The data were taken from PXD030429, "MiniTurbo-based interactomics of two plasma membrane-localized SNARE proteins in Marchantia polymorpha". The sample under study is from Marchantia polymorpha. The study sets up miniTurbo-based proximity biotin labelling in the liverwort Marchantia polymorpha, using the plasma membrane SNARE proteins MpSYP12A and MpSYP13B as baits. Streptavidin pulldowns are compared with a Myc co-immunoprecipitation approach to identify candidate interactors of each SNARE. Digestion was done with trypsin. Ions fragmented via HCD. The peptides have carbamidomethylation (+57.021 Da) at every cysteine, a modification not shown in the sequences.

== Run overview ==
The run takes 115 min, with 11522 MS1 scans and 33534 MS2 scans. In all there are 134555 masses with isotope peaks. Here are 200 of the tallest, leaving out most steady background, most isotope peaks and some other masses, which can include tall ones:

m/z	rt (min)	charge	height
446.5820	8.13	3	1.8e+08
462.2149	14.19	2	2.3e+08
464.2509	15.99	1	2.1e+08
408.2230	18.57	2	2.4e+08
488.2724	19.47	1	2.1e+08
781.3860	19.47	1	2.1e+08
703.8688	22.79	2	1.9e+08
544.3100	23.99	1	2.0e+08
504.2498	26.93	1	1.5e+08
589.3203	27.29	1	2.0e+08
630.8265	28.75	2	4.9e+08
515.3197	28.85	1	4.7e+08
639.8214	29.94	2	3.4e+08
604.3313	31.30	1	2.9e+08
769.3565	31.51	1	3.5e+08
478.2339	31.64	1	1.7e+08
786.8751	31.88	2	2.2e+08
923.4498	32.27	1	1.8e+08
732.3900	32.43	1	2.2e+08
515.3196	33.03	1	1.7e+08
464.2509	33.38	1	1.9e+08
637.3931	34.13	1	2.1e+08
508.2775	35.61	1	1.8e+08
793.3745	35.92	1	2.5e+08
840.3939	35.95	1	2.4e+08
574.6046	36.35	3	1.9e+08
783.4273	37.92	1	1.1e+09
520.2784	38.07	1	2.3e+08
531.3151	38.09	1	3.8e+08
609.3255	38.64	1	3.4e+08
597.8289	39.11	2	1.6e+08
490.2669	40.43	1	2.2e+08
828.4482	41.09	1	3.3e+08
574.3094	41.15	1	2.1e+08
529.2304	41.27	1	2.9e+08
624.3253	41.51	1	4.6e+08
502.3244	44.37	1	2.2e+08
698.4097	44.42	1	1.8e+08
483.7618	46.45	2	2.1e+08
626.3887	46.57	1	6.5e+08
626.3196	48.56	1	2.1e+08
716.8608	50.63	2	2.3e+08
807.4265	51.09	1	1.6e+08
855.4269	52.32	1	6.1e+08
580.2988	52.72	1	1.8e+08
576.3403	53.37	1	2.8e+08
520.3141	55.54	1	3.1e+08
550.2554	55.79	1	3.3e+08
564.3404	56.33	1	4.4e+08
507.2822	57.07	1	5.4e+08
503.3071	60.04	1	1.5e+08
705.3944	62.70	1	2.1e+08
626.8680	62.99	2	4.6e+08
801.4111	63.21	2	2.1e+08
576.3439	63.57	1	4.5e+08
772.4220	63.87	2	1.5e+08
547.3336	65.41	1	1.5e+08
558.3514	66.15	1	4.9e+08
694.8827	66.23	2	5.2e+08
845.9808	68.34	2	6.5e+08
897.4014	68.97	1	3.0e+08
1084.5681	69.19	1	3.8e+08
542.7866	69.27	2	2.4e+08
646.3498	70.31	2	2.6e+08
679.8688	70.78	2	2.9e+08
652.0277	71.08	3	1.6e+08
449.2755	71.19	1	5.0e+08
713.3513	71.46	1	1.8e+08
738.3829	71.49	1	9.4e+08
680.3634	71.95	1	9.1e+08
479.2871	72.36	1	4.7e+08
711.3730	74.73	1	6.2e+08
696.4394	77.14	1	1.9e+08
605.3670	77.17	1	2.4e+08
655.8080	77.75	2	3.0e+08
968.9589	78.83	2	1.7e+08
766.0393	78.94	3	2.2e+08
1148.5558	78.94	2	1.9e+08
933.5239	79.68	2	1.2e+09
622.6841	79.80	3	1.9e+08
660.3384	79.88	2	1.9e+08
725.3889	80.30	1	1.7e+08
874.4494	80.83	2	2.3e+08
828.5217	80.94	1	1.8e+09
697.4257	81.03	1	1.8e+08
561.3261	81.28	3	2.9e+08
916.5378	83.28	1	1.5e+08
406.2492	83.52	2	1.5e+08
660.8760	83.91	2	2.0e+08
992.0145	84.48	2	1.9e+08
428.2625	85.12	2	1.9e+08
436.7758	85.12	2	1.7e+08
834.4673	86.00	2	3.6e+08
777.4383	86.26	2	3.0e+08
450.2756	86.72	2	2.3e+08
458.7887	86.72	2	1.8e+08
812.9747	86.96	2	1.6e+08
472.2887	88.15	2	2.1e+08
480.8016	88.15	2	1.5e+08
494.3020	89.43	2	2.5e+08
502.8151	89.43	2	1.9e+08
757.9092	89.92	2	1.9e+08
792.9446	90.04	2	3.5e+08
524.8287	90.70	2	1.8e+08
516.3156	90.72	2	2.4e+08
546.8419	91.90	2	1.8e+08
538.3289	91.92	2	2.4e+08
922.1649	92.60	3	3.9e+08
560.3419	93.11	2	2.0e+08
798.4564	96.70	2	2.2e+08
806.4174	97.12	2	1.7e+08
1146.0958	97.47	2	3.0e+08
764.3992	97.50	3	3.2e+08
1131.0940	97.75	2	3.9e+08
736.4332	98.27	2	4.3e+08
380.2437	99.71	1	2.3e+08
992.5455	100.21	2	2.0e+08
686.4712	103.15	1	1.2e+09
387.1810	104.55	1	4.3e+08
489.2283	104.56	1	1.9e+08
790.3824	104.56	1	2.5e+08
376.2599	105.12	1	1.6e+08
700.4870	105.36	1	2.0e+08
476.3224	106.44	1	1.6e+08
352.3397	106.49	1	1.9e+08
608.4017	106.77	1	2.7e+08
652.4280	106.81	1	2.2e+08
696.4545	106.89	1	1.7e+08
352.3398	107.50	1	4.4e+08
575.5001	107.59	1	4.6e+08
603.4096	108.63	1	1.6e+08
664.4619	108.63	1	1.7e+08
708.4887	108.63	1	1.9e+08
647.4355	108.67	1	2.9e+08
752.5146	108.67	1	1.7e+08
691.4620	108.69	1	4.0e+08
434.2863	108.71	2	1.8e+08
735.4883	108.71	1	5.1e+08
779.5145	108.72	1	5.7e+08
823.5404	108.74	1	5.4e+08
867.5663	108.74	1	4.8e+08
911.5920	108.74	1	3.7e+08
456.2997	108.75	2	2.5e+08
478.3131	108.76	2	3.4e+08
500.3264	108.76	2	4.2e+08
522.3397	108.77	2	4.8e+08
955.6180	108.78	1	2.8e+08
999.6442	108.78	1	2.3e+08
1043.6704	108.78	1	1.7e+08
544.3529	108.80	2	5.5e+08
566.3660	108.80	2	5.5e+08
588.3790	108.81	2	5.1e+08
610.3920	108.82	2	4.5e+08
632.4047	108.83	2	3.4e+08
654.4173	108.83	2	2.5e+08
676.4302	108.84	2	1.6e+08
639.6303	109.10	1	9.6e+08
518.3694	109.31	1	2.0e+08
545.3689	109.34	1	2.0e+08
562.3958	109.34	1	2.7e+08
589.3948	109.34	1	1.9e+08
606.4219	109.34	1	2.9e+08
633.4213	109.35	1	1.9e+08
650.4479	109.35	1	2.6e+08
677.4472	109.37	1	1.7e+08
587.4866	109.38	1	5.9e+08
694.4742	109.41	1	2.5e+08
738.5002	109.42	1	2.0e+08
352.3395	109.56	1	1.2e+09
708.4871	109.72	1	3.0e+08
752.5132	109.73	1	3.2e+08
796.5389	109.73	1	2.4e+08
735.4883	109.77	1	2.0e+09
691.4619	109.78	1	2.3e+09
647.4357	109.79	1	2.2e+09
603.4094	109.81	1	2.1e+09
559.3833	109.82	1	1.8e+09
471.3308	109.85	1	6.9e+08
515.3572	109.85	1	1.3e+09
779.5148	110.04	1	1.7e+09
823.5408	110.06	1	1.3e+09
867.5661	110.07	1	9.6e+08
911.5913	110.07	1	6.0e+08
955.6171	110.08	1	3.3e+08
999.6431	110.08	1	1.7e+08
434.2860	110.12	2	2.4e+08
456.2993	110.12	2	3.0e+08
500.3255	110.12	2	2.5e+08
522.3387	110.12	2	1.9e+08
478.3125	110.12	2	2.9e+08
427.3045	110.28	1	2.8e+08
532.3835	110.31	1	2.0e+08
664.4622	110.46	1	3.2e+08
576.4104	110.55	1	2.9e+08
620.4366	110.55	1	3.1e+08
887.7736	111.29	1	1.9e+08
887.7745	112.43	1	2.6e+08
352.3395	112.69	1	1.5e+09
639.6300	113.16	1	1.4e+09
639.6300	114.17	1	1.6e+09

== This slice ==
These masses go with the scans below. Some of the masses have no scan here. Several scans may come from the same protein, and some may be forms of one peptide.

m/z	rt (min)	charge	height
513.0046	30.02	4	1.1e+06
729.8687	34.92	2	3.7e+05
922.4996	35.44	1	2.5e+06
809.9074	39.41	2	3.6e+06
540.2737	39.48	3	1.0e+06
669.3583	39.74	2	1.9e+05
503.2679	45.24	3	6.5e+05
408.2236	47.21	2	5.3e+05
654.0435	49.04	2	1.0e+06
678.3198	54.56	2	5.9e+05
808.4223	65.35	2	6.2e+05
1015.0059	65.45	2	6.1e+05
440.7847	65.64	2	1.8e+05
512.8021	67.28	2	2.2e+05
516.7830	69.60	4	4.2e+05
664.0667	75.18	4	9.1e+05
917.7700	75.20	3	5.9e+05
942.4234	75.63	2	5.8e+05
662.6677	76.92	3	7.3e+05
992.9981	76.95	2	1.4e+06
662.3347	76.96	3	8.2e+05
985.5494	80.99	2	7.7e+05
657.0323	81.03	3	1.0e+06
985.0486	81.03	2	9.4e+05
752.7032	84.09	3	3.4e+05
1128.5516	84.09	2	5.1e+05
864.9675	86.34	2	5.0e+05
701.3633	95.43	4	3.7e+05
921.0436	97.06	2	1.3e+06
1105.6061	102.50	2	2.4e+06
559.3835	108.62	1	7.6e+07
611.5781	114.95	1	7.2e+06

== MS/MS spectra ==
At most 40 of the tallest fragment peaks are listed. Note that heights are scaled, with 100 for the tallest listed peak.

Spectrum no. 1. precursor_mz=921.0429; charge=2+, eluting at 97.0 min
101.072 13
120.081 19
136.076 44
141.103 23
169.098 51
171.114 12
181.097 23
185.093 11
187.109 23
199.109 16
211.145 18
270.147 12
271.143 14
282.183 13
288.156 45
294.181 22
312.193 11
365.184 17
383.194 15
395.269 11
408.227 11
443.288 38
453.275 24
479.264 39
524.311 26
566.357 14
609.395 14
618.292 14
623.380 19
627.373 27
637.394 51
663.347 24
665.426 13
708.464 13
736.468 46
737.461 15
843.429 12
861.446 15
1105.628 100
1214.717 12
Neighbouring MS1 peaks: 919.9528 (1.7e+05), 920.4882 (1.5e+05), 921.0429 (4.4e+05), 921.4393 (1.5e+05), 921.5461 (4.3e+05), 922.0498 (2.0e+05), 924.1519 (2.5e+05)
Sequence: APLIEIVPPVNAPSPTIL
Conf.: 90%
Other contenders: none close
Source protein: Uncharacterized protein (AXG93_4324s1290, A0A176W1P3)
Labelled peaks: [(443.29, "y4"), (627.37, "y6"), (1105.63, "y11"), (169.10, "b2"), (282.18, "b3"), (395.27, "b4"), (524.31, "b5"), (637.39, "b6"), (736.47, "b7"), (1214.72, "b12"), (141.10, "a2"), (609.40, "a6"), (708.46, "a7"), (171.11, "internal-PT-CO"), (181.10, "internal-PT-H2O"), (185.09, "internal-PS"), (199.11, "internal-PT"), (211.15, "internal-PL"), (294.18, "internal-VPP"), (312.19, "internal-PTI"), (383.19, "internal-PSPT"), (408.23, "internal-PPVN"), (453.28, "internal-PLIE"), (479.26, "internal-PPVNA"), (566.36, "internal-PLIEI"), (665.43, "internal-PLIEIV")]

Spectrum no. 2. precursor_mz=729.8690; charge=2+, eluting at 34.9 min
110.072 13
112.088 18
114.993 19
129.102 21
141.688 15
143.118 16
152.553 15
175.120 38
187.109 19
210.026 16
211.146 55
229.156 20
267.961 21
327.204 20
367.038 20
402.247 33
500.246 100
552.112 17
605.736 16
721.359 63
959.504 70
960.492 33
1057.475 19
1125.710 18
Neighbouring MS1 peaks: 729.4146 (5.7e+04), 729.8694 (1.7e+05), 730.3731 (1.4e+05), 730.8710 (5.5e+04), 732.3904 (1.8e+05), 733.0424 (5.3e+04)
Sequence: RVEDGSNVAEGLGR
Conf.: 60%
Other contenders: none close
Source protein: H/ACA ribonucleoprotein complex non-core subunit NAF1 (AXG93_2255s1270, A0A176W7C2), if the peptide is right
Labelled peaks: [(175.12, "y1"), (402.25, "y4"), (959.50, "y10"), (500.25, "b4"), (1057.48, "b10"), (721.36, "p-NH3++"), (112.09, "imm(R-NH3)")]

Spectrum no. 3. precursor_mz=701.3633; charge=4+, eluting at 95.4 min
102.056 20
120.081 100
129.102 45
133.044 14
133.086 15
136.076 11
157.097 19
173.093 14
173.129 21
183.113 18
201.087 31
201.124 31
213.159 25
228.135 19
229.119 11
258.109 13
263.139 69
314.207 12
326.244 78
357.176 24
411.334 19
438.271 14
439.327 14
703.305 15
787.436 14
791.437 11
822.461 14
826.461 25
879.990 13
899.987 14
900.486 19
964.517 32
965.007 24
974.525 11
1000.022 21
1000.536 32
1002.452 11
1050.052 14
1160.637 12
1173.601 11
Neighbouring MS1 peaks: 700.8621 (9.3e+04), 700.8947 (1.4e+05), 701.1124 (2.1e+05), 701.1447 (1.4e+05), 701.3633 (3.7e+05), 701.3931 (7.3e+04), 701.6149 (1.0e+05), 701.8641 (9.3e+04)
Sequence: VGAEVSCVAEFAEFVLKDNPSLYKK as its M+2 isotope
Conf.: 90%
Other contenders: none close
Source protein: H/ACA ribonucleoprotein complex non-core subunit NAF1 (AXG93_2255s1270, A0A176W7C2)
Labelled peaks: [(438.27, "y3"), (964.52, "y8"), (826.46, "y14++"), (899.99, "y15++"), (1000.02, "y17++"), (157.10, "b2"), (228.14, "b3"), (357.18, "b4"), (703.31, "b7"), (1002.45, "b10"), (129.10, "a2"), (258.11, "internal-GAE"), (102.06, "imm(E)"), (120.08, "imm(F)"), (133.04, "imm(C(cam))"), (136.08, "imm(Y)"), (900.49, "y15++ isotope")]

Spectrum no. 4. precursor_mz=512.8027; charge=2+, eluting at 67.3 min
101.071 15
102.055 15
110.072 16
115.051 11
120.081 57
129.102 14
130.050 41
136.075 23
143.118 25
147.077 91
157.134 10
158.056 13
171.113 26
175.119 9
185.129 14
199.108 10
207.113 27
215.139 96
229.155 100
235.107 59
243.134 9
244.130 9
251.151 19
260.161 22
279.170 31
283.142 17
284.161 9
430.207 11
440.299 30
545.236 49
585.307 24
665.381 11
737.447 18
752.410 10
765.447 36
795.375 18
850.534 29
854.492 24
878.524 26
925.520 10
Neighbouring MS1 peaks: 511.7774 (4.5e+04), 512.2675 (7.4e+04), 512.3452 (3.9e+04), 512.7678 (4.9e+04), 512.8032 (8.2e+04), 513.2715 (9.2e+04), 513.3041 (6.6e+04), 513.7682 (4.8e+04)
Sequence: VALRPPMLQ
Conf.: 99%
Other contenders: none close
Source protein: Uncharacterized protein (AXG93_4324s1290, A0A176W1P3)
Labelled peaks: [(147.08, "y1"), (260.16, "y2"), (585.31, "y5"), (854.49, "y7"), (925.52, "y8"), (171.11, "b2"), (440.30, "b4"), (765.45, "b7"), (878.52, "b8"), (130.05, "y1-NH3"), (243.13, "y2-NH3"), (143.12, "a2"), (737.45, "a7"), (850.53, "a8"), (101.07, "imm(Q)")]

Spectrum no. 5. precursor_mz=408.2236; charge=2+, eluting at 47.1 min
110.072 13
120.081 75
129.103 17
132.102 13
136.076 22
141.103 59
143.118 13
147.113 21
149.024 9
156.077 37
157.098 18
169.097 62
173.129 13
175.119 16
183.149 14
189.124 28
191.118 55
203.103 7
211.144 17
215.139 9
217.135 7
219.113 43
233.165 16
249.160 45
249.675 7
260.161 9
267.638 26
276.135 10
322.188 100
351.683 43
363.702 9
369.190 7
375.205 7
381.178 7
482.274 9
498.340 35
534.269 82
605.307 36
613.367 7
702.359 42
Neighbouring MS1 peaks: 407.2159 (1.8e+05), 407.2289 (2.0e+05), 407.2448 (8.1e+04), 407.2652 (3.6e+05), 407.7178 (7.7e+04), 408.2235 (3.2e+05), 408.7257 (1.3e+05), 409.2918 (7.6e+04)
Sequence: IPAPDFR
Conf.: 99%
Other contenders: none close
Source protein: H/ACA ribonucleoprotein complex non-core subunit NAF1 (AXG93_2255s1270, A0A176W7C2)
Labelled peaks: [(175.12, "y1"), (322.19, "y2"), (534.27, "y4"), (267.64, "y4++"), (605.31, "y5"), (702.36, "y6"), (351.68, "y6++"), (211.14, "b2"), (183.15, "a2"), (141.10, "internal-PA-CO"), (169.10, "internal-PA"), (381.18, "internal-PAPD"), (120.08, "imm(F)")]

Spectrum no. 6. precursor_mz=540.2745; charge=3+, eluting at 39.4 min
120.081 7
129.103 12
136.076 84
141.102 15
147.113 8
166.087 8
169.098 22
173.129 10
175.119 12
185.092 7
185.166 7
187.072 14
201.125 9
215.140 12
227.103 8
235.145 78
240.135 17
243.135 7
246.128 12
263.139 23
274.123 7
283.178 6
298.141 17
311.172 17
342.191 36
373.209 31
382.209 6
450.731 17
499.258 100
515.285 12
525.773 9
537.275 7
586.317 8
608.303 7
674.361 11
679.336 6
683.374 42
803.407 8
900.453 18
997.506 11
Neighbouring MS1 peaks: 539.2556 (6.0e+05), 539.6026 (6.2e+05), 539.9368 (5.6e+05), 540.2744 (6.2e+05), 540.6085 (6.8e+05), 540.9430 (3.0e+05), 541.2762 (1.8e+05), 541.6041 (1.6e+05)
Sequence: ADAPAEPAAAAPAAAPEK
Conf.: 90%
Other contenders: none close
Source protein: Uncharacterized protein (AXG93_2899s1030, A0A176VDL0)
Labelled peaks: [(147.11, "y1"), (373.21, "y3"), (515.29, "y5"), (586.32, "y6"), (683.37, "y7"), (342.19, "y7++"), (187.07, "b2"), (129.10, "y1-H2O"), (240.14, "internal-APA"), (298.14, "internal-PAE"), (311.17, "internal-PAAA"), (382.21, "internal-PAAAA")]

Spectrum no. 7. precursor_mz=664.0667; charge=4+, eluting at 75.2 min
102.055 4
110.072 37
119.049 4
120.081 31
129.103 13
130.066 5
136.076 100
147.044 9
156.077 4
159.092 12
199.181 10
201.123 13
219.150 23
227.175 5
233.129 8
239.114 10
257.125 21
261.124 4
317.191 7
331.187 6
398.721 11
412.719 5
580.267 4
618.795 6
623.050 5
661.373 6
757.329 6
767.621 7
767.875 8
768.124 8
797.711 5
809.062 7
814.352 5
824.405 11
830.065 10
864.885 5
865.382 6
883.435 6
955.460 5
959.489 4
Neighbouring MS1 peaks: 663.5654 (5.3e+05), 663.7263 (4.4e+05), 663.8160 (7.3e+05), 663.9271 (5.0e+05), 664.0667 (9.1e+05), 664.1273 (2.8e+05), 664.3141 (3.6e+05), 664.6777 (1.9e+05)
Sequence: unidentified

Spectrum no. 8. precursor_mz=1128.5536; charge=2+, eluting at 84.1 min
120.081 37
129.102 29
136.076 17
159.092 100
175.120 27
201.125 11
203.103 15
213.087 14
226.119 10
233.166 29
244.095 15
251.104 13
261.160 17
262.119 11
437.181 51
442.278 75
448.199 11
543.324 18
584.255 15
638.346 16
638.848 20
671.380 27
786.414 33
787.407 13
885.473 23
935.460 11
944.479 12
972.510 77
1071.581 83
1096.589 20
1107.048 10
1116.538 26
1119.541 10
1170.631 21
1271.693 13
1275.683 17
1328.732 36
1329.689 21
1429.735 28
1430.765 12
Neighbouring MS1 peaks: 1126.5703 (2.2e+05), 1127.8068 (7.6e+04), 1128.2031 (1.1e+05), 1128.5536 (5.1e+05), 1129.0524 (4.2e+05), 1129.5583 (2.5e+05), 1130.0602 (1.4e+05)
Sequence: SYWFNETGTVVSVDQTPGLR
Conf.: 99%
Other contenders: none close
Source protein: Uncharacterized protein (AXG93_2899s1030, A0A176VDL0)
Labelled peaks: [(175.12, "y1"), (442.28, "y4"), (543.32, "y5"), (671.38, "y6"), (786.41, "y7"), (885.47, "y8"), (972.51, "y9"), (1071.58, "y10"), (1170.63, "y11"), (1271.69, "y12"), (1328.73, "y13"), (251.10, "b2"), (437.18, "b3"), (584.26, "b4"), (1119.54, "p-H2O++"), (201.13, "internal-TV"), (244.10, "internal-NE"), (262.12, "internal-FN"), (448.20, "internal-WFN"), (120.08, "imm(F)"), (136.08, "imm(Y)"), (159.09, "imm(W)")]

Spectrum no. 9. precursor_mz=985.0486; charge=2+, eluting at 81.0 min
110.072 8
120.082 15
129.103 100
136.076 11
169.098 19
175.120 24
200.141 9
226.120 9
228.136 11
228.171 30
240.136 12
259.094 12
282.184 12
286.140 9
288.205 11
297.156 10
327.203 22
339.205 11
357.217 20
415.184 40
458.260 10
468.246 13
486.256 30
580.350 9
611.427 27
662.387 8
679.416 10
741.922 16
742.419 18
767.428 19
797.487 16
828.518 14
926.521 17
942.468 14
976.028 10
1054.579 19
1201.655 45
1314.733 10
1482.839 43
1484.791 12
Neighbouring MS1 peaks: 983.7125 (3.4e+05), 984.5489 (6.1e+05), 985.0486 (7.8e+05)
Sequence: VKEEPAIFQEGEPLILR as its M+1 isotope
Conf.: 99%
Other contenders: none close
Source protein: H/ACA ribonucleoprotein complex non-core subunit NAF1 (AXG93_2255s1270, A0A176W7C2)
Labelled peaks: [(175.12, "y1"), (288.21, "y2"), (611.43, "y5"), (797.49, "y7"), (926.52, "y8"), (1054.58, "y9"), (1201.66, "y10"), (1314.73, "y11"), (1482.84, "y13"), (741.92, "y13++"), (228.17, "b2"), (357.22, "b3"), (486.26, "b4"), (767.43, "b7"), (339.21, "b3-H2O"), (468.25, "b4-H2O"), (458.26, "a4"), (976.03, "p-NH3++"), (169.10, "internal-PA"), (259.09, "internal-EE"), (120.08, "imm(F)"), (742.42, "y13++ isotope")]

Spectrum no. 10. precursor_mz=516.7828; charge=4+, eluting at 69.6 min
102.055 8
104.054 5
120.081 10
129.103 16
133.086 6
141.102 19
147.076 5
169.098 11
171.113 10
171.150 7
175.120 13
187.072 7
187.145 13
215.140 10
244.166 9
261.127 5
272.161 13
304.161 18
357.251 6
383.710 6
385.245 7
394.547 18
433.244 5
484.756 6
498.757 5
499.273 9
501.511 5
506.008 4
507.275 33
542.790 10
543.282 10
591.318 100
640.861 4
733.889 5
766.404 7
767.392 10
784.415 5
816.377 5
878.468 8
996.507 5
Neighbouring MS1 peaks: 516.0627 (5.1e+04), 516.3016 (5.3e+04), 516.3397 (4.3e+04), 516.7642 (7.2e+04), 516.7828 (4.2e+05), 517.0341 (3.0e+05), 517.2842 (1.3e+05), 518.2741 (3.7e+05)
Sequence: QLKVEGEVPAPLRDVEER
Conf.: 90%
Other contenders: none close
Source protein: Uncharacterized protein (AXG93_4324s1290, A0A176W1P3)
Labelled peaks: [(175.12, "y1"), (304.16, "y2"), (507.28, "y8++"), (542.79, "y9++"), (591.32, "y10++"), (394.55, "y10+++"), (640.86, "y11++"), (733.89, "y13++"), (784.42, "b7"), (996.51, "y8-NH3"), (498.76, "y8-NH3++"), (766.40, "b7-H2O"), (767.39, "b7-NH3"), (383.71, "b7-H2O++"), (433.24, "b8-H2O++"), (141.10, "internal-PA-CO"), (169.10, "internal-PA"), (187.07, "internal-EG"), (102.06, "imm(E)")]

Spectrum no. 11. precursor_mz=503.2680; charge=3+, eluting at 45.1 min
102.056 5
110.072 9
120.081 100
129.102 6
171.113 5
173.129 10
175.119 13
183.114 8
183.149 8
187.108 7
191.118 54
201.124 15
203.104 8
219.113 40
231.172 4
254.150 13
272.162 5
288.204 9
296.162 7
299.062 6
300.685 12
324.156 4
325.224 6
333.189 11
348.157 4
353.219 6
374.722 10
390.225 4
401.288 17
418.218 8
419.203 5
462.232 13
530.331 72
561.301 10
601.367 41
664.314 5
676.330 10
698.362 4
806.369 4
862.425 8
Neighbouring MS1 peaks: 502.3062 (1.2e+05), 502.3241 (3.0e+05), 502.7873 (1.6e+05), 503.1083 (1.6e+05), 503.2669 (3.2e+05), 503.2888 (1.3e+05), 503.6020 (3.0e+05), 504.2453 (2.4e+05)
Sequence: QVAHPISVDVETGR
Conf.: 90%
Other contenders: none close
Source protein: H/ACA ribonucleoprotein complex non-core subunit NAF1 (AXG93_2255s1270, A0A176W7C2)
Labelled peaks: [(175.12, "y1"), (333.19, "y3"), (462.23, "y4"), (561.30, "y5"), (676.33, "y6"), (862.43, "y8"), (418.22, "b4-H2O"), (419.20, "b4-NH3"), (102.06, "imm(E)"), (110.07, "imm(H)")]

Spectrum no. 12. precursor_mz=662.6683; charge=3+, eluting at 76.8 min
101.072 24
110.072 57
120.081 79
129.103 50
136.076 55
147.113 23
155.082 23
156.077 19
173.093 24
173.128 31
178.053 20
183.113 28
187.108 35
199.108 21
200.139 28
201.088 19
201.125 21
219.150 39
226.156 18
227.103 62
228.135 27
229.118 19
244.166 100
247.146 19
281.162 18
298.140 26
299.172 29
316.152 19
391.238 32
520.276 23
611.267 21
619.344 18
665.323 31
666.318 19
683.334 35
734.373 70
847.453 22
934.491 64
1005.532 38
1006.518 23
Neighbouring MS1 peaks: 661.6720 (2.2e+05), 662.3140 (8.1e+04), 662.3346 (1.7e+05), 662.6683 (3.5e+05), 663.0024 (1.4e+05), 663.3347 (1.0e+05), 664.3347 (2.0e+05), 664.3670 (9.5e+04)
Sequence: QVAPETGPEAASIDVEFPK as its M+1 isotope
Conf.: 99%
Other contenders: none close
Source protein: H/ACA ribonucleoprotein complex non-core subunit NAF1 (AXG93_2255s1270, A0A176W7C2)
Labelled peaks: [(147.11, "y1"), (244.17, "y2"), (391.24, "y3"), (520.28, "y4"), (619.34, "y5"), (734.37, "y6"), (847.45, "y7"), (934.49, "y8"), (1005.53, "y9"), (228.14, "b2"), (299.17, "b3"), (683.33, "b7"), (129.10, "y1-H2O"), (226.16, "y2-H2O"), (281.16, "b3-H2O"), (665.32, "b7-H2O"), (666.32, "b7-NH3"), (101.07, "a1"), (200.14, "a2"), (155.08, "internal-GP"), (173.09, "internal-EA-CO"), (173.13, "internal-SI-CO"), (183.11, "internal-SI-H2O"), (199.11, "internal-PE-CO"), (201.09, "internal-EA"), (201.13, "internal-SI"), (227.10, "internal-PE"), (229.12, "internal-ID"), (298.14, "internal-APE"), (316.15, "internal-SID"), (611.27, "internal-PETGPE"), (120.08, "imm(F)")]

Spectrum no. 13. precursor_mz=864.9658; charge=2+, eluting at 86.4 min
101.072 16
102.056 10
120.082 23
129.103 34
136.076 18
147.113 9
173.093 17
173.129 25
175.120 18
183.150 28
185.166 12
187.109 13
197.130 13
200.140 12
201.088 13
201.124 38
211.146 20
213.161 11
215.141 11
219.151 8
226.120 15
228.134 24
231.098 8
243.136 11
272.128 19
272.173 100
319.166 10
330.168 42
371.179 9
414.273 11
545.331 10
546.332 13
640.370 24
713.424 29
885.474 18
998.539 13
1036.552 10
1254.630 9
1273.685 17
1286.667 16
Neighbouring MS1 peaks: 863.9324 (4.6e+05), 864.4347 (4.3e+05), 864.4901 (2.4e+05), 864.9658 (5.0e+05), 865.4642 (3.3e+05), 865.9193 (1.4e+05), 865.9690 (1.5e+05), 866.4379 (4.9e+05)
Sequence: EAALAGAFLGDPNILEK
Conf.: 90%
Other contenders: none close
Source protein: Uncharacterized protein (AXG93_4324s1290, A0A176W1P3)
Labelled peaks: [(147.11, "y1"), (713.42, "y6"), (885.47, "y8"), (1273.69, "y12"), (201.09, "b2"), (272.13, "b3"), (129.10, "y1-H2O"), (102.06, "a1"), (173.09, "a2"), (120.08, "imm(F)")]

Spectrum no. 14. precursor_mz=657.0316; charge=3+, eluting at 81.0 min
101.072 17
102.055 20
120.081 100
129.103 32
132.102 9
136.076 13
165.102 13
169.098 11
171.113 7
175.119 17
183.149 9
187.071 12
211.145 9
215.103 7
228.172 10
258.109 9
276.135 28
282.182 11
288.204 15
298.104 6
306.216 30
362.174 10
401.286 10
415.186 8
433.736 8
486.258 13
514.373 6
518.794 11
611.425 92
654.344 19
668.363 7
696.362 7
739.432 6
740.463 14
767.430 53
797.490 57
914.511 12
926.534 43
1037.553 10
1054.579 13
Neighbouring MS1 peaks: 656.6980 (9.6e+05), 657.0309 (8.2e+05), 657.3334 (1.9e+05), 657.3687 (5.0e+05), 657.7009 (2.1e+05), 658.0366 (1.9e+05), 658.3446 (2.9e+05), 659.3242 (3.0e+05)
Sequence: VKEEPAIFQEGEPLILR as its M+1 isotope
Conf.: 99%
Other contenders: none close
Source protein: H/ACA ribonucleoprotein complex non-core subunit NAF1 (AXG93_2255s1270, A0A176W7C2)
Labelled peaks: [(175.12, "y1"), (288.20, "y2"), (401.29, "y3"), (514.37, "y4"), (611.43, "y5"), (306.22, "y5++"), (740.46, "y6"), (797.49, "y7"), (926.53, "y8"), (1054.58, "y9"), (228.17, "b2"), (486.26, "b4"), (654.34, "b6"), (767.43, "b7"), (914.51, "b8"), (1037.55, "y9-NH3"), (518.79, "y9-H2O++"), (211.15, "b2-NH3"), (739.43, "a7"), (169.10, "internal-PA"), (187.07, "internal-EG"), (258.11, "internal-QE"), (276.14, "internal-FQ"), (282.18, "internal-PAI"), (101.07, "imm(Q)"), (102.06, "imm(E)"), (120.08, "imm(F)")]

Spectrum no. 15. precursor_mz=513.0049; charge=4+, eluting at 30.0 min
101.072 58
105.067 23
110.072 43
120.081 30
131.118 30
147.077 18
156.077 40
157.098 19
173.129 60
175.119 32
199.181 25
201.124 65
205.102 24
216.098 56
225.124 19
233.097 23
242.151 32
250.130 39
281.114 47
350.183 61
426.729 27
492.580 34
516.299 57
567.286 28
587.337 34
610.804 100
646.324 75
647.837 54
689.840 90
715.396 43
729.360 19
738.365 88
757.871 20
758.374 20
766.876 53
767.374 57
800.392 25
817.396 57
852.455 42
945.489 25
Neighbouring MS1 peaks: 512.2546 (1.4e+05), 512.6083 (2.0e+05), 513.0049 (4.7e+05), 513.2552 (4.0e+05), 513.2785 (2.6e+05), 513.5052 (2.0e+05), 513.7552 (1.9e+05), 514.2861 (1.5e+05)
Sequence: ISSQTGPSASGSHHQAPLMR
Conf.: 99%
Other contenders: none close
Source protein: H/ACA ribonucleoprotein complex non-core subunit NAF1 (AXG93_2255s1270, A0A176W7C2)
Labelled peaks: [(175.12, "y1"), (516.30, "y4"), (587.34, "y5"), (715.40, "y6"), (852.46, "y7"), (426.73, "y7++"), (567.29, "y10++"), (610.80, "y11++"), (646.32, "y12++"), (689.84, "y13++"), (738.37, "y14++"), (492.58, "y14+++"), (766.88, "y15++"), (817.40, "y16++"), (201.12, "b2"), (758.37, "b8"), (729.36, "y14-H2O++"), (757.87, "y15-H2O++"), (173.13, "a2"), (216.10, "internal-SQ"), (101.07, "imm(Q)"), (110.07, "imm(H)"), (767.37, "y15++ isotope")]

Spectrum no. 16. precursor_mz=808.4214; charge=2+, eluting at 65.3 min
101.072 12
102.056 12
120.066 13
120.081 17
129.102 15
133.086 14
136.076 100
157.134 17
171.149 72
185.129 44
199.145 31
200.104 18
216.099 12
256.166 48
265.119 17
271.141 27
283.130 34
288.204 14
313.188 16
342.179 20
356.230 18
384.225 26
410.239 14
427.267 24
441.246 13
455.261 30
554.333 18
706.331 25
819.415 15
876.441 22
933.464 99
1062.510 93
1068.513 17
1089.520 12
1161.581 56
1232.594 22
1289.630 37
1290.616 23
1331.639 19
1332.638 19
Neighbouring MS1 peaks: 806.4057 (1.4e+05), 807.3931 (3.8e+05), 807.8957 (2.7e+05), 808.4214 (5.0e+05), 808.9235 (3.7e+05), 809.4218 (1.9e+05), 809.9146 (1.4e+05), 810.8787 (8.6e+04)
Sequence: LAAAGAVEGGLSSDELR
Conf.: 99%
Other contenders: none close
Source protein: Uncharacterized protein (AXG93_4324s1290, A0A176W1P3)
Labelled peaks: [(288.20, "y2"), (706.33, "y6"), (819.42, "y7"), (876.44, "y8"), (933.46, "y9"), (1062.51, "y10"), (1161.58, "y11"), (1232.59, "y12"), (1289.63, "y13"), (185.13, "b2"), (256.17, "b3"), (384.23, "b5"), (455.26, "b6"), (554.33, "b7"), (157.13, "a2"), (356.23, "a5"), (427.27, "a6"), (200.10, "internal-AAG"), (271.14, "internal-AAAG"), (102.06, "imm(E)")]

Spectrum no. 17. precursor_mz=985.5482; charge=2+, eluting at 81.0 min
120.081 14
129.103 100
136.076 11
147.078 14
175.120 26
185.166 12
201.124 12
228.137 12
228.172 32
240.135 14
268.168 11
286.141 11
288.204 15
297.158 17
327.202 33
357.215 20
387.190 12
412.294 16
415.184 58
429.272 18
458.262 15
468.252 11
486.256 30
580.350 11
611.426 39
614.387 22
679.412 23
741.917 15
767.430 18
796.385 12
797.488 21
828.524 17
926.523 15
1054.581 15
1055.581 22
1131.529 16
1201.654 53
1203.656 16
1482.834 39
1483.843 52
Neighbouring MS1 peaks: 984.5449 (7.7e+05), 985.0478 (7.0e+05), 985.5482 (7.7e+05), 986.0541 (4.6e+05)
Sequence: VKEEPAIFQEGEPLILR as its M+2 isotope
Conf.: 98%
Other contenders: none close
Source protein: H/ACA ribonucleoprotein complex non-core subunit NAF1 (AXG93_2255s1270, A0A176W7C2)
Labelled peaks: [(175.12, "y1"), (288.20, "y2"), (611.43, "y5"), (797.49, "y7"), (926.52, "y8"), (1054.58, "y9"), (1201.65, "y10"), (1482.83, "y13"), (741.92, "y13++"), (228.17, "b2"), (357.22, "b3"), (486.26, "b4"), (767.43, "b7"), (468.25, "b4-H2O"), (458.26, "a4"), (387.19, "internal-KEE"), (120.08, "imm(F)"), (1055.58, "y9 isotope"), (1483.84, "y13 isotope")]

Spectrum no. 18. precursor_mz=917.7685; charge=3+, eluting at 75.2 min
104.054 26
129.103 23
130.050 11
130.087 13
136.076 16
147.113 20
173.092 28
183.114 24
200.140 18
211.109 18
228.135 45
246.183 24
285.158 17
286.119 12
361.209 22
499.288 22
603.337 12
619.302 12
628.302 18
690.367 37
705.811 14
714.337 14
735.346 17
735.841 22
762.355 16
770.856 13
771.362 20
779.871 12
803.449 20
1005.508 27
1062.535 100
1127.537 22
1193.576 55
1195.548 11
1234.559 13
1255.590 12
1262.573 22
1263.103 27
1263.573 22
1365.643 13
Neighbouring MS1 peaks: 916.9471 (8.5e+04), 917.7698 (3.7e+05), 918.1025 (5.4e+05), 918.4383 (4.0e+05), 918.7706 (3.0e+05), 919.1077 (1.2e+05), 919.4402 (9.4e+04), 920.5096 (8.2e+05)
Sequence: LNGGGGGVTRQEEMTAMGSDLSLEDVK
Conf.: 99%
Other contenders: none close
Source protein: H/ACA ribonucleoprotein complex non-core subunit NAF1 (AXG93_2255s1270, A0A176W7C2)
Labelled peaks: [(147.11, "y1"), (246.18, "y2"), (361.21, "y3"), (603.34, "y5"), (690.37, "y6"), (803.45, "y7"), (1005.51, "y9"), (1062.54, "y10"), (1193.58, "y11"), (1365.64, "y13"), (1262.57, "y25++"), (228.14, "b2"), (285.16, "b3"), (1255.59, "b13"), (628.30, "b13++"), (779.87, "b16++"), (129.10, "y1-H2O"), (130.09, "y1-NH3"), (211.11, "b2-NH3"), (619.30, "b13-H2O++"), (735.35, "b15-H2O++"), (735.84, "b15-NH3++"), (770.86, "b16-H2O++"), (771.36, "b16-NH3++"), (200.14, "a2"), (173.09, "internal-TA"), (104.05, "imm(M)")]

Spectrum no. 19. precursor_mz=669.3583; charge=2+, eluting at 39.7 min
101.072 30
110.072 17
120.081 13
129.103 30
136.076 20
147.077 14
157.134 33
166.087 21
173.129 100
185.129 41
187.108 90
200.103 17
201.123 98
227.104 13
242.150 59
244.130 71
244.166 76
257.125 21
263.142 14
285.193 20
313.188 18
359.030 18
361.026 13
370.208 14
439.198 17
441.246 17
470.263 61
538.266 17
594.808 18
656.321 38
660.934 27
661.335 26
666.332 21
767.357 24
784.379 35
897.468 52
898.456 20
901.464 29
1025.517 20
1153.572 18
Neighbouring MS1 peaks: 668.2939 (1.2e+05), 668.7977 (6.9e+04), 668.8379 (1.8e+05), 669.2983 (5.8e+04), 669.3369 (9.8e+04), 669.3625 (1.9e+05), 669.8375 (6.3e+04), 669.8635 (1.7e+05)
Sequence: LAGAQLQGEPEPK
Conf.: 99%
Other contenders: none close
Source protein: Uncharacterized protein (AXG93_4324s1290, A0A176W1P3)
Labelled peaks: [(244.17, "y2"), (470.26, "y4"), (656.32, "y6"), (784.38, "y7"), (897.47, "y8"), (1025.52, "y9"), (1153.57, "y11"), (185.13, "b2"), (242.15, "b3"), (313.19, "b4"), (441.25, "b5"), (129.10, "y1-H2O"), (767.36, "y7-NH3"), (157.13, "a2"), (285.19, "a4"), (200.10, "internal-AGA"), (257.13, "internal-GAQ"), (370.21, "internal-QLQ"), (101.07, "imm(Q)")]

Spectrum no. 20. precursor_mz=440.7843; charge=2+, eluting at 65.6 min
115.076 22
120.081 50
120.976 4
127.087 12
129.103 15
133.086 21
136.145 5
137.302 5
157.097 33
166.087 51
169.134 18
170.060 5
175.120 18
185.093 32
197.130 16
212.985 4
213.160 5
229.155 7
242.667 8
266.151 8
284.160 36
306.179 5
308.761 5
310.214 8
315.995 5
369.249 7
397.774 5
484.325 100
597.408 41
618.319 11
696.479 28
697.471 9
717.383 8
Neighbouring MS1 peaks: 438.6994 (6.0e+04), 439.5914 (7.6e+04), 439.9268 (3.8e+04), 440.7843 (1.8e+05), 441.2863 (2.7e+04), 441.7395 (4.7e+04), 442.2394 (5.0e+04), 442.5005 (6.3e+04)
Sequence: SPVLPVLR
Conf.: 99%
Other contenders: none close
Source protein: SEC7 domain-containing protein (AXG93_2637s1050, A0A176VEI4)
Labelled peaks: [(175.12, "y1"), (484.33, "y4"), (242.67, "y4++"), (597.41, "y5"), (696.48, "y6"), (185.09, "b2"), (284.16, "b3"), (266.15, "b3-H2O"), (157.10, "a2"), (169.13, "internal-PV-CO"), (197.13, "internal-PV"), (213.16, "internal-VL"), (310.21, "internal-PVL")]

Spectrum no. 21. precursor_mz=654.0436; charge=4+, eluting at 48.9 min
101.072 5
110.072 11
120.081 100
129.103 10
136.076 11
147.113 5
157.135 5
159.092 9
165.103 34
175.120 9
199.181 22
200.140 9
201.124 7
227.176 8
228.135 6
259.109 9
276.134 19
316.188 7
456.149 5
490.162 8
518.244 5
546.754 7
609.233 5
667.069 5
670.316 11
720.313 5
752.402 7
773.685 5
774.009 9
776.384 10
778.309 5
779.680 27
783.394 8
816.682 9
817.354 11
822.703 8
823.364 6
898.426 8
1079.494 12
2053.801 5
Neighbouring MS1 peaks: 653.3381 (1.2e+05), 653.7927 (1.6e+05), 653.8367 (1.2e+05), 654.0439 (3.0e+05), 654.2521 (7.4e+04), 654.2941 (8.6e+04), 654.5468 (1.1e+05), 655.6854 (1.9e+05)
Sequence: FQSNSRPSNSGGWDGHDLGSTYSR as its M+1 isotope
Conf.: 85%
Other contenders: none close
Source protein: H/ACA ribonucleoprotein complex non-core subunit NAF1 (AXG93_2255s1270, A0A176W7C2)
Labelled peaks: [(175.12, "y1"), (670.32, "y6"), (783.39, "y7"), (898.43, "y8"), (518.24, "y9++"), (546.75, "y10++"), (779.68, "y22+++"), (276.13, "b2"), (259.11, "b2-NH3"), (101.07, "imm(Q)"), (110.07, "imm(H)"), (120.08, "imm(F)"), (136.08, "imm(Y)"), (159.09, "imm(W)")]

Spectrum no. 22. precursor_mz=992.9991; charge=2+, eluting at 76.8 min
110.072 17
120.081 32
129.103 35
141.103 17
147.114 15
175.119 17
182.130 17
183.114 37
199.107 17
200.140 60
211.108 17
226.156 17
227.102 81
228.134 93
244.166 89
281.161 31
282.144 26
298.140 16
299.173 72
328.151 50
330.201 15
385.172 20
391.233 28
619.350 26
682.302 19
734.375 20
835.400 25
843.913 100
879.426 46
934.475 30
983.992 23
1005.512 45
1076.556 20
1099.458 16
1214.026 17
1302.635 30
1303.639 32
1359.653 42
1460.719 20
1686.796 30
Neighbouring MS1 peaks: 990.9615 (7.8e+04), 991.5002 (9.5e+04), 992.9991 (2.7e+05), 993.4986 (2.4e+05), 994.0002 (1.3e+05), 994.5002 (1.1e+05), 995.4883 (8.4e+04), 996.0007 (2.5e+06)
Sequence: QVAPETGPEAASIDVEFPK
Conf.: 99%
Other contenders: none close
Source protein: H/ACA ribonucleoprotein complex non-core subunit NAF1 (AXG93_2255s1270, A0A176W7C2)
Labelled peaks: [(147.11, "y1"), (244.17, "y2"), (391.23, "y3"), (619.35, "y5"), (734.38, "y6"), (934.48, "y8"), (1005.51, "y9"), (1076.56, "y10"), (1302.64, "y12"), (1359.65, "y13"), (1460.72, "y14"), (1686.80, "y16"), (843.91, "y16++"), (879.43, "y17++"), (228.13, "b2"), (299.17, "b3"), (129.10, "y1-H2O"), (226.16, "y2-H2O"), (835.40, "y16-NH3++"), (211.11, "b2-NH3"), (281.16, "b3-H2O"), (282.14, "b3-NH3"), (200.14, "a2"), (983.99, "p-H2O++"), (199.11, "internal-PE-CO"), (227.10, "internal-PE"), (298.14, "internal-APE"), (328.15, "internal-PET"), (385.17, "internal-PETG"), (120.08, "imm(F)"), (1303.64, "y12 isotope")]

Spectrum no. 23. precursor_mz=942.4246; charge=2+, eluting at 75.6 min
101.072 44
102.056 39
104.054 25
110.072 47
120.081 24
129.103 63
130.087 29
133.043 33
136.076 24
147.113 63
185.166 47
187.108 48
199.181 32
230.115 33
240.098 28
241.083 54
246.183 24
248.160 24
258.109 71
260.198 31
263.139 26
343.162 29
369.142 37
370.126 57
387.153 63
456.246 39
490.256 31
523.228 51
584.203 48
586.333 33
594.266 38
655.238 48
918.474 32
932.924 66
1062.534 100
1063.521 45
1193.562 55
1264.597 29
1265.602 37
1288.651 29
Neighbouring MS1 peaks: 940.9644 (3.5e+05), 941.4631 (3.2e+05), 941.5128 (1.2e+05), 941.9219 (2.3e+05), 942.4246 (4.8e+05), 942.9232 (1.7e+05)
Sequence: QEEMTAMGSDLSLEDVK as its M+1 isotope
Conf.: 99%
Other contenders: none close
Source protein: H/ACA ribonucleoprotein complex non-core subunit NAF1 (AXG93_2255s1270, A0A176W7C2)
Labelled peaks: [(147.11, "y1"), (246.18, "y2"), (490.26, "y4"), (918.47, "y8"), (1062.53, "y10"), (1193.56, "y11"), (1264.60, "y12"), (258.11, "b2"), (387.15, "b3"), (129.10, "y1-H2O"), (130.09, "y1-NH3"), (240.10, "b2-H2O"), (241.08, "b2-NH3"), (369.14, "b3-H2O"), (370.13, "b3-NH3"), (101.07, "a1"), (230.12, "a2"), (932.92, "p-H2O++"), (102.06, "imm(E)"), (104.05, "imm(M)"), (1265.60, "y12 isotope")]

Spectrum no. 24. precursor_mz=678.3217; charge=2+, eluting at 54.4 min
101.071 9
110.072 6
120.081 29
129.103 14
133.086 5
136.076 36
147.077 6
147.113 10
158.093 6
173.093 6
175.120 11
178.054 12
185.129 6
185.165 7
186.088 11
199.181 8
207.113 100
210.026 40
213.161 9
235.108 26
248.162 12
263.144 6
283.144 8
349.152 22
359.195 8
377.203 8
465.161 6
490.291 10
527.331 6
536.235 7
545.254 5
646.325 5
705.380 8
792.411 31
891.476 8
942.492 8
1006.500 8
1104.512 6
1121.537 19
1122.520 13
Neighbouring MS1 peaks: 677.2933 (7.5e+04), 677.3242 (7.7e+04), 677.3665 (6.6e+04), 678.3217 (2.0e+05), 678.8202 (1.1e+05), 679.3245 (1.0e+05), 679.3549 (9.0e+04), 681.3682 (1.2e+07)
Sequence: SFDDVSNTLETK
Conf.: 99%
Other contenders: none close
Source protein: Zn-dependent PLC domain-containing protein (AXG93_3242s1490, A0A176WK08)
Labelled peaks: [(147.11, "y1"), (248.16, "y2"), (377.20, "y3"), (490.29, "y4"), (705.38, "y6"), (792.41, "y7"), (891.48, "y8"), (1006.50, "y9"), (1121.54, "y10"), (235.11, "b2"), (465.16, "b4"), (129.10, "y1-H2O"), (359.20, "y3-H2O"), (1104.51, "y10-NH3"), (207.11, "a2"), (120.08, "imm(F)")]

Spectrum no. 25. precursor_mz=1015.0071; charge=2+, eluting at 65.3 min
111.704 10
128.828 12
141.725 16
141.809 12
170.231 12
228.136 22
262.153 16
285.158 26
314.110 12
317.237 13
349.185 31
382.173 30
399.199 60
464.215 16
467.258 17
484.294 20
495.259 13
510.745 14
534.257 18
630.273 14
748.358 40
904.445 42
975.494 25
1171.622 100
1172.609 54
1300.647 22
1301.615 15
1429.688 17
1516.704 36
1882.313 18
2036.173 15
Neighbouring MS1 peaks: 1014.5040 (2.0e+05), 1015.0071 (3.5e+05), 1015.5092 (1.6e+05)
Sequence: INNGISEEPVAGVGNLDSSR as its M+1 isotope
Conf.: 98%
Other contenders: none close
Source protein: H/ACA ribonucleoprotein complex non-core subunit NAF1 (AXG93_2255s1270, A0A176W7C2)
Labelled peaks: [(262.15, "y2"), (349.19, "y3"), (464.22, "y4"), (748.36, "y7"), (904.45, "y9"), (975.49, "y10"), (1171.62, "y12"), (1300.65, "y13"), (1429.69, "y14"), (1516.70, "y15"), (228.14, "b2"), (399.20, "b4"), (382.17, "b4-NH3"), (495.26, "b5-NH3"), (285.16, "internal-NGI")]

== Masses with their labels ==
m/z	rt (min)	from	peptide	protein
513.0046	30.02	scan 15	ISSQTGPSASGSHHQAPLMR	H/ACA ribonucleoprotein complex non-core subunit NAF1 (A0A176W7C2)
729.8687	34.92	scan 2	RVEDGSNVAEGLGR (uncertain)	H/ACA ribonucleoprotein complex non-core subunit NAF1 (A0A176W7C2), if the peptide is right
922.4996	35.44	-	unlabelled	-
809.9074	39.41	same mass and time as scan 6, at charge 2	ADAPAEPAAAAPAAAPEK	Uncharacterized protein (A0A176VDL0)
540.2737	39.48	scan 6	ADAPAEPAAAAPAAAPEK	Uncharacterized protein (A0A176VDL0)
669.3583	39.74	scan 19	LAGAQLQGEPEPK	Uncharacterized protein (A0A176W1P3)
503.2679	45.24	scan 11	QVAHPISVDVETGR	H/ACA ribonucleoprotein complex non-core subunit NAF1 (A0A176W7C2)
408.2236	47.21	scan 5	IPAPDFR	H/ACA ribonucleoprotein complex non-core subunit NAF1 (A0A176W7C2)
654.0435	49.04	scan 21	FQSNSRPSNSGGWDGHDLGSTYSR as its M+1 isotope	H/ACA ribonucleoprotein complex non-core subunit NAF1 (A0A176W7C2)
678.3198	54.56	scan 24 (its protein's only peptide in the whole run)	SFDDVSNTLETK	Zn-dependent PLC domain-containing protein (A0A176WK08) (rests on one peptide)
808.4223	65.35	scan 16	LAAAGAVEGGLSSDELR	Uncharacterized protein (A0A176W1P3)
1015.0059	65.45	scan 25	INNGISEEPVAGVGNLDSSR as its M+1 isotope	H/ACA ribonucleoprotein complex non-core subunit NAF1 (A0A176W7C2)
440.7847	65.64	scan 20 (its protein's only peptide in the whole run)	SPVLPVLR	SEC7 domain-containing protein (A0A176VEI4) (rests on one peptide)
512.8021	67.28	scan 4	VALRPPMLQ	Uncharacterized protein (A0A176W1P3)
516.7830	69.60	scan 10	QLKVEGEVPAPLRDVEER	Uncharacterized protein (A0A176W1P3)
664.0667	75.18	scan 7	unlabelled	-
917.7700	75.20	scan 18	LNGGGGGVTRQEEMTAMGSDLSLEDVK	H/ACA ribonucleoprotein complex non-core subunit NAF1 (A0A176W7C2)
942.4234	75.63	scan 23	QEEMTAMGSDLSLEDVK as its M+1 isotope	H/ACA ribonucleoprotein complex non-core subunit NAF1 (A0A176W7C2)
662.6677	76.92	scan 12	QVAPETGPEAASIDVEFPK as its M+1 isotope	H/ACA ribonucleoprotein complex non-core subunit NAF1 (A0A176W7C2)
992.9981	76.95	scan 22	QVAPETGPEAASIDVEFPK	H/ACA ribonucleoprotein complex non-core subunit NAF1 (A0A176W7C2)
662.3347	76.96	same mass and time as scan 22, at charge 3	QVAPETGPEAASIDVEFPK	H/ACA ribonucleoprotein complex non-core subunit NAF1 (A0A176W7C2)
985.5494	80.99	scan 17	VKEEPAIFQEGEPLILR as its M+2 isotope	H/ACA ribonucleoprotein complex non-core subunit NAF1 (A0A176W7C2)
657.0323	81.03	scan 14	VKEEPAIFQEGEPLILR as its M+1 isotope	H/ACA ribonucleoprotein complex non-core subunit NAF1 (A0A176W7C2)
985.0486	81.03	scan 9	VKEEPAIFQEGEPLILR as its M+1 isotope	H/ACA ribonucleoprotein complex non-core subunit NAF1 (A0A176W7C2)
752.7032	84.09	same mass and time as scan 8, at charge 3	SYWFNETGTVVSVDQTPGLR	Uncharacterized protein (A0A176VDL0)
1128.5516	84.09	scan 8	SYWFNETGTVVSVDQTPGLR	Uncharacterized protein (A0A176VDL0)
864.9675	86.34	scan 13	EAALAGAFLGDPNILEK	Uncharacterized protein (A0A176W1P3)
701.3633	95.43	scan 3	VGAEVSCVAEFAEFVLKDNPSLYKK as its M+2 isotope	H/ACA ribonucleoprotein complex non-core subunit NAF1 (A0A176W7C2)
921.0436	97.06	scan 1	APLIEIVPPVNAPSPTIL	Uncharacterized protein (A0A176W1P3)
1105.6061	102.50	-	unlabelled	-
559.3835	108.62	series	probably a PEG-type polymer or detergent, one of a series 44.026 Da apart in neutral mass	-
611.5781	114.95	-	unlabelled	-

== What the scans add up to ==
- Scans 1, 4, 10, 13, 16 and 19: 6 peptides of Uncharacterized protein (AXG93_4324s1290, A0A176W1P3). These scans cover residues 59-71, 791-799, 815-832, 1032-1048, 1078-1094 and 1185-1202 of its 1478 residues.
- Scans 3, 5, 9, 11, 12, 14, 15, 17, 18, 21, 22, 23 and 25: 10 peptides of H/ACA ribonucleoprotein complex non-core subunit NAF1 (AXG93_2255s1270, A0A176W7C2). These scans cover residues 126-142, 164-190, 196-248, 436-460, 586-609, 626-645 and 813-819 of its 895 residues. Scan 2 may belong here too.
- Scans 6 and 8: 2 peptides of Uncharacterized protein (AXG93_2899s1030, A0A176VDL0). These scans cover residues 46-63 and 85-104 of its 132 residues.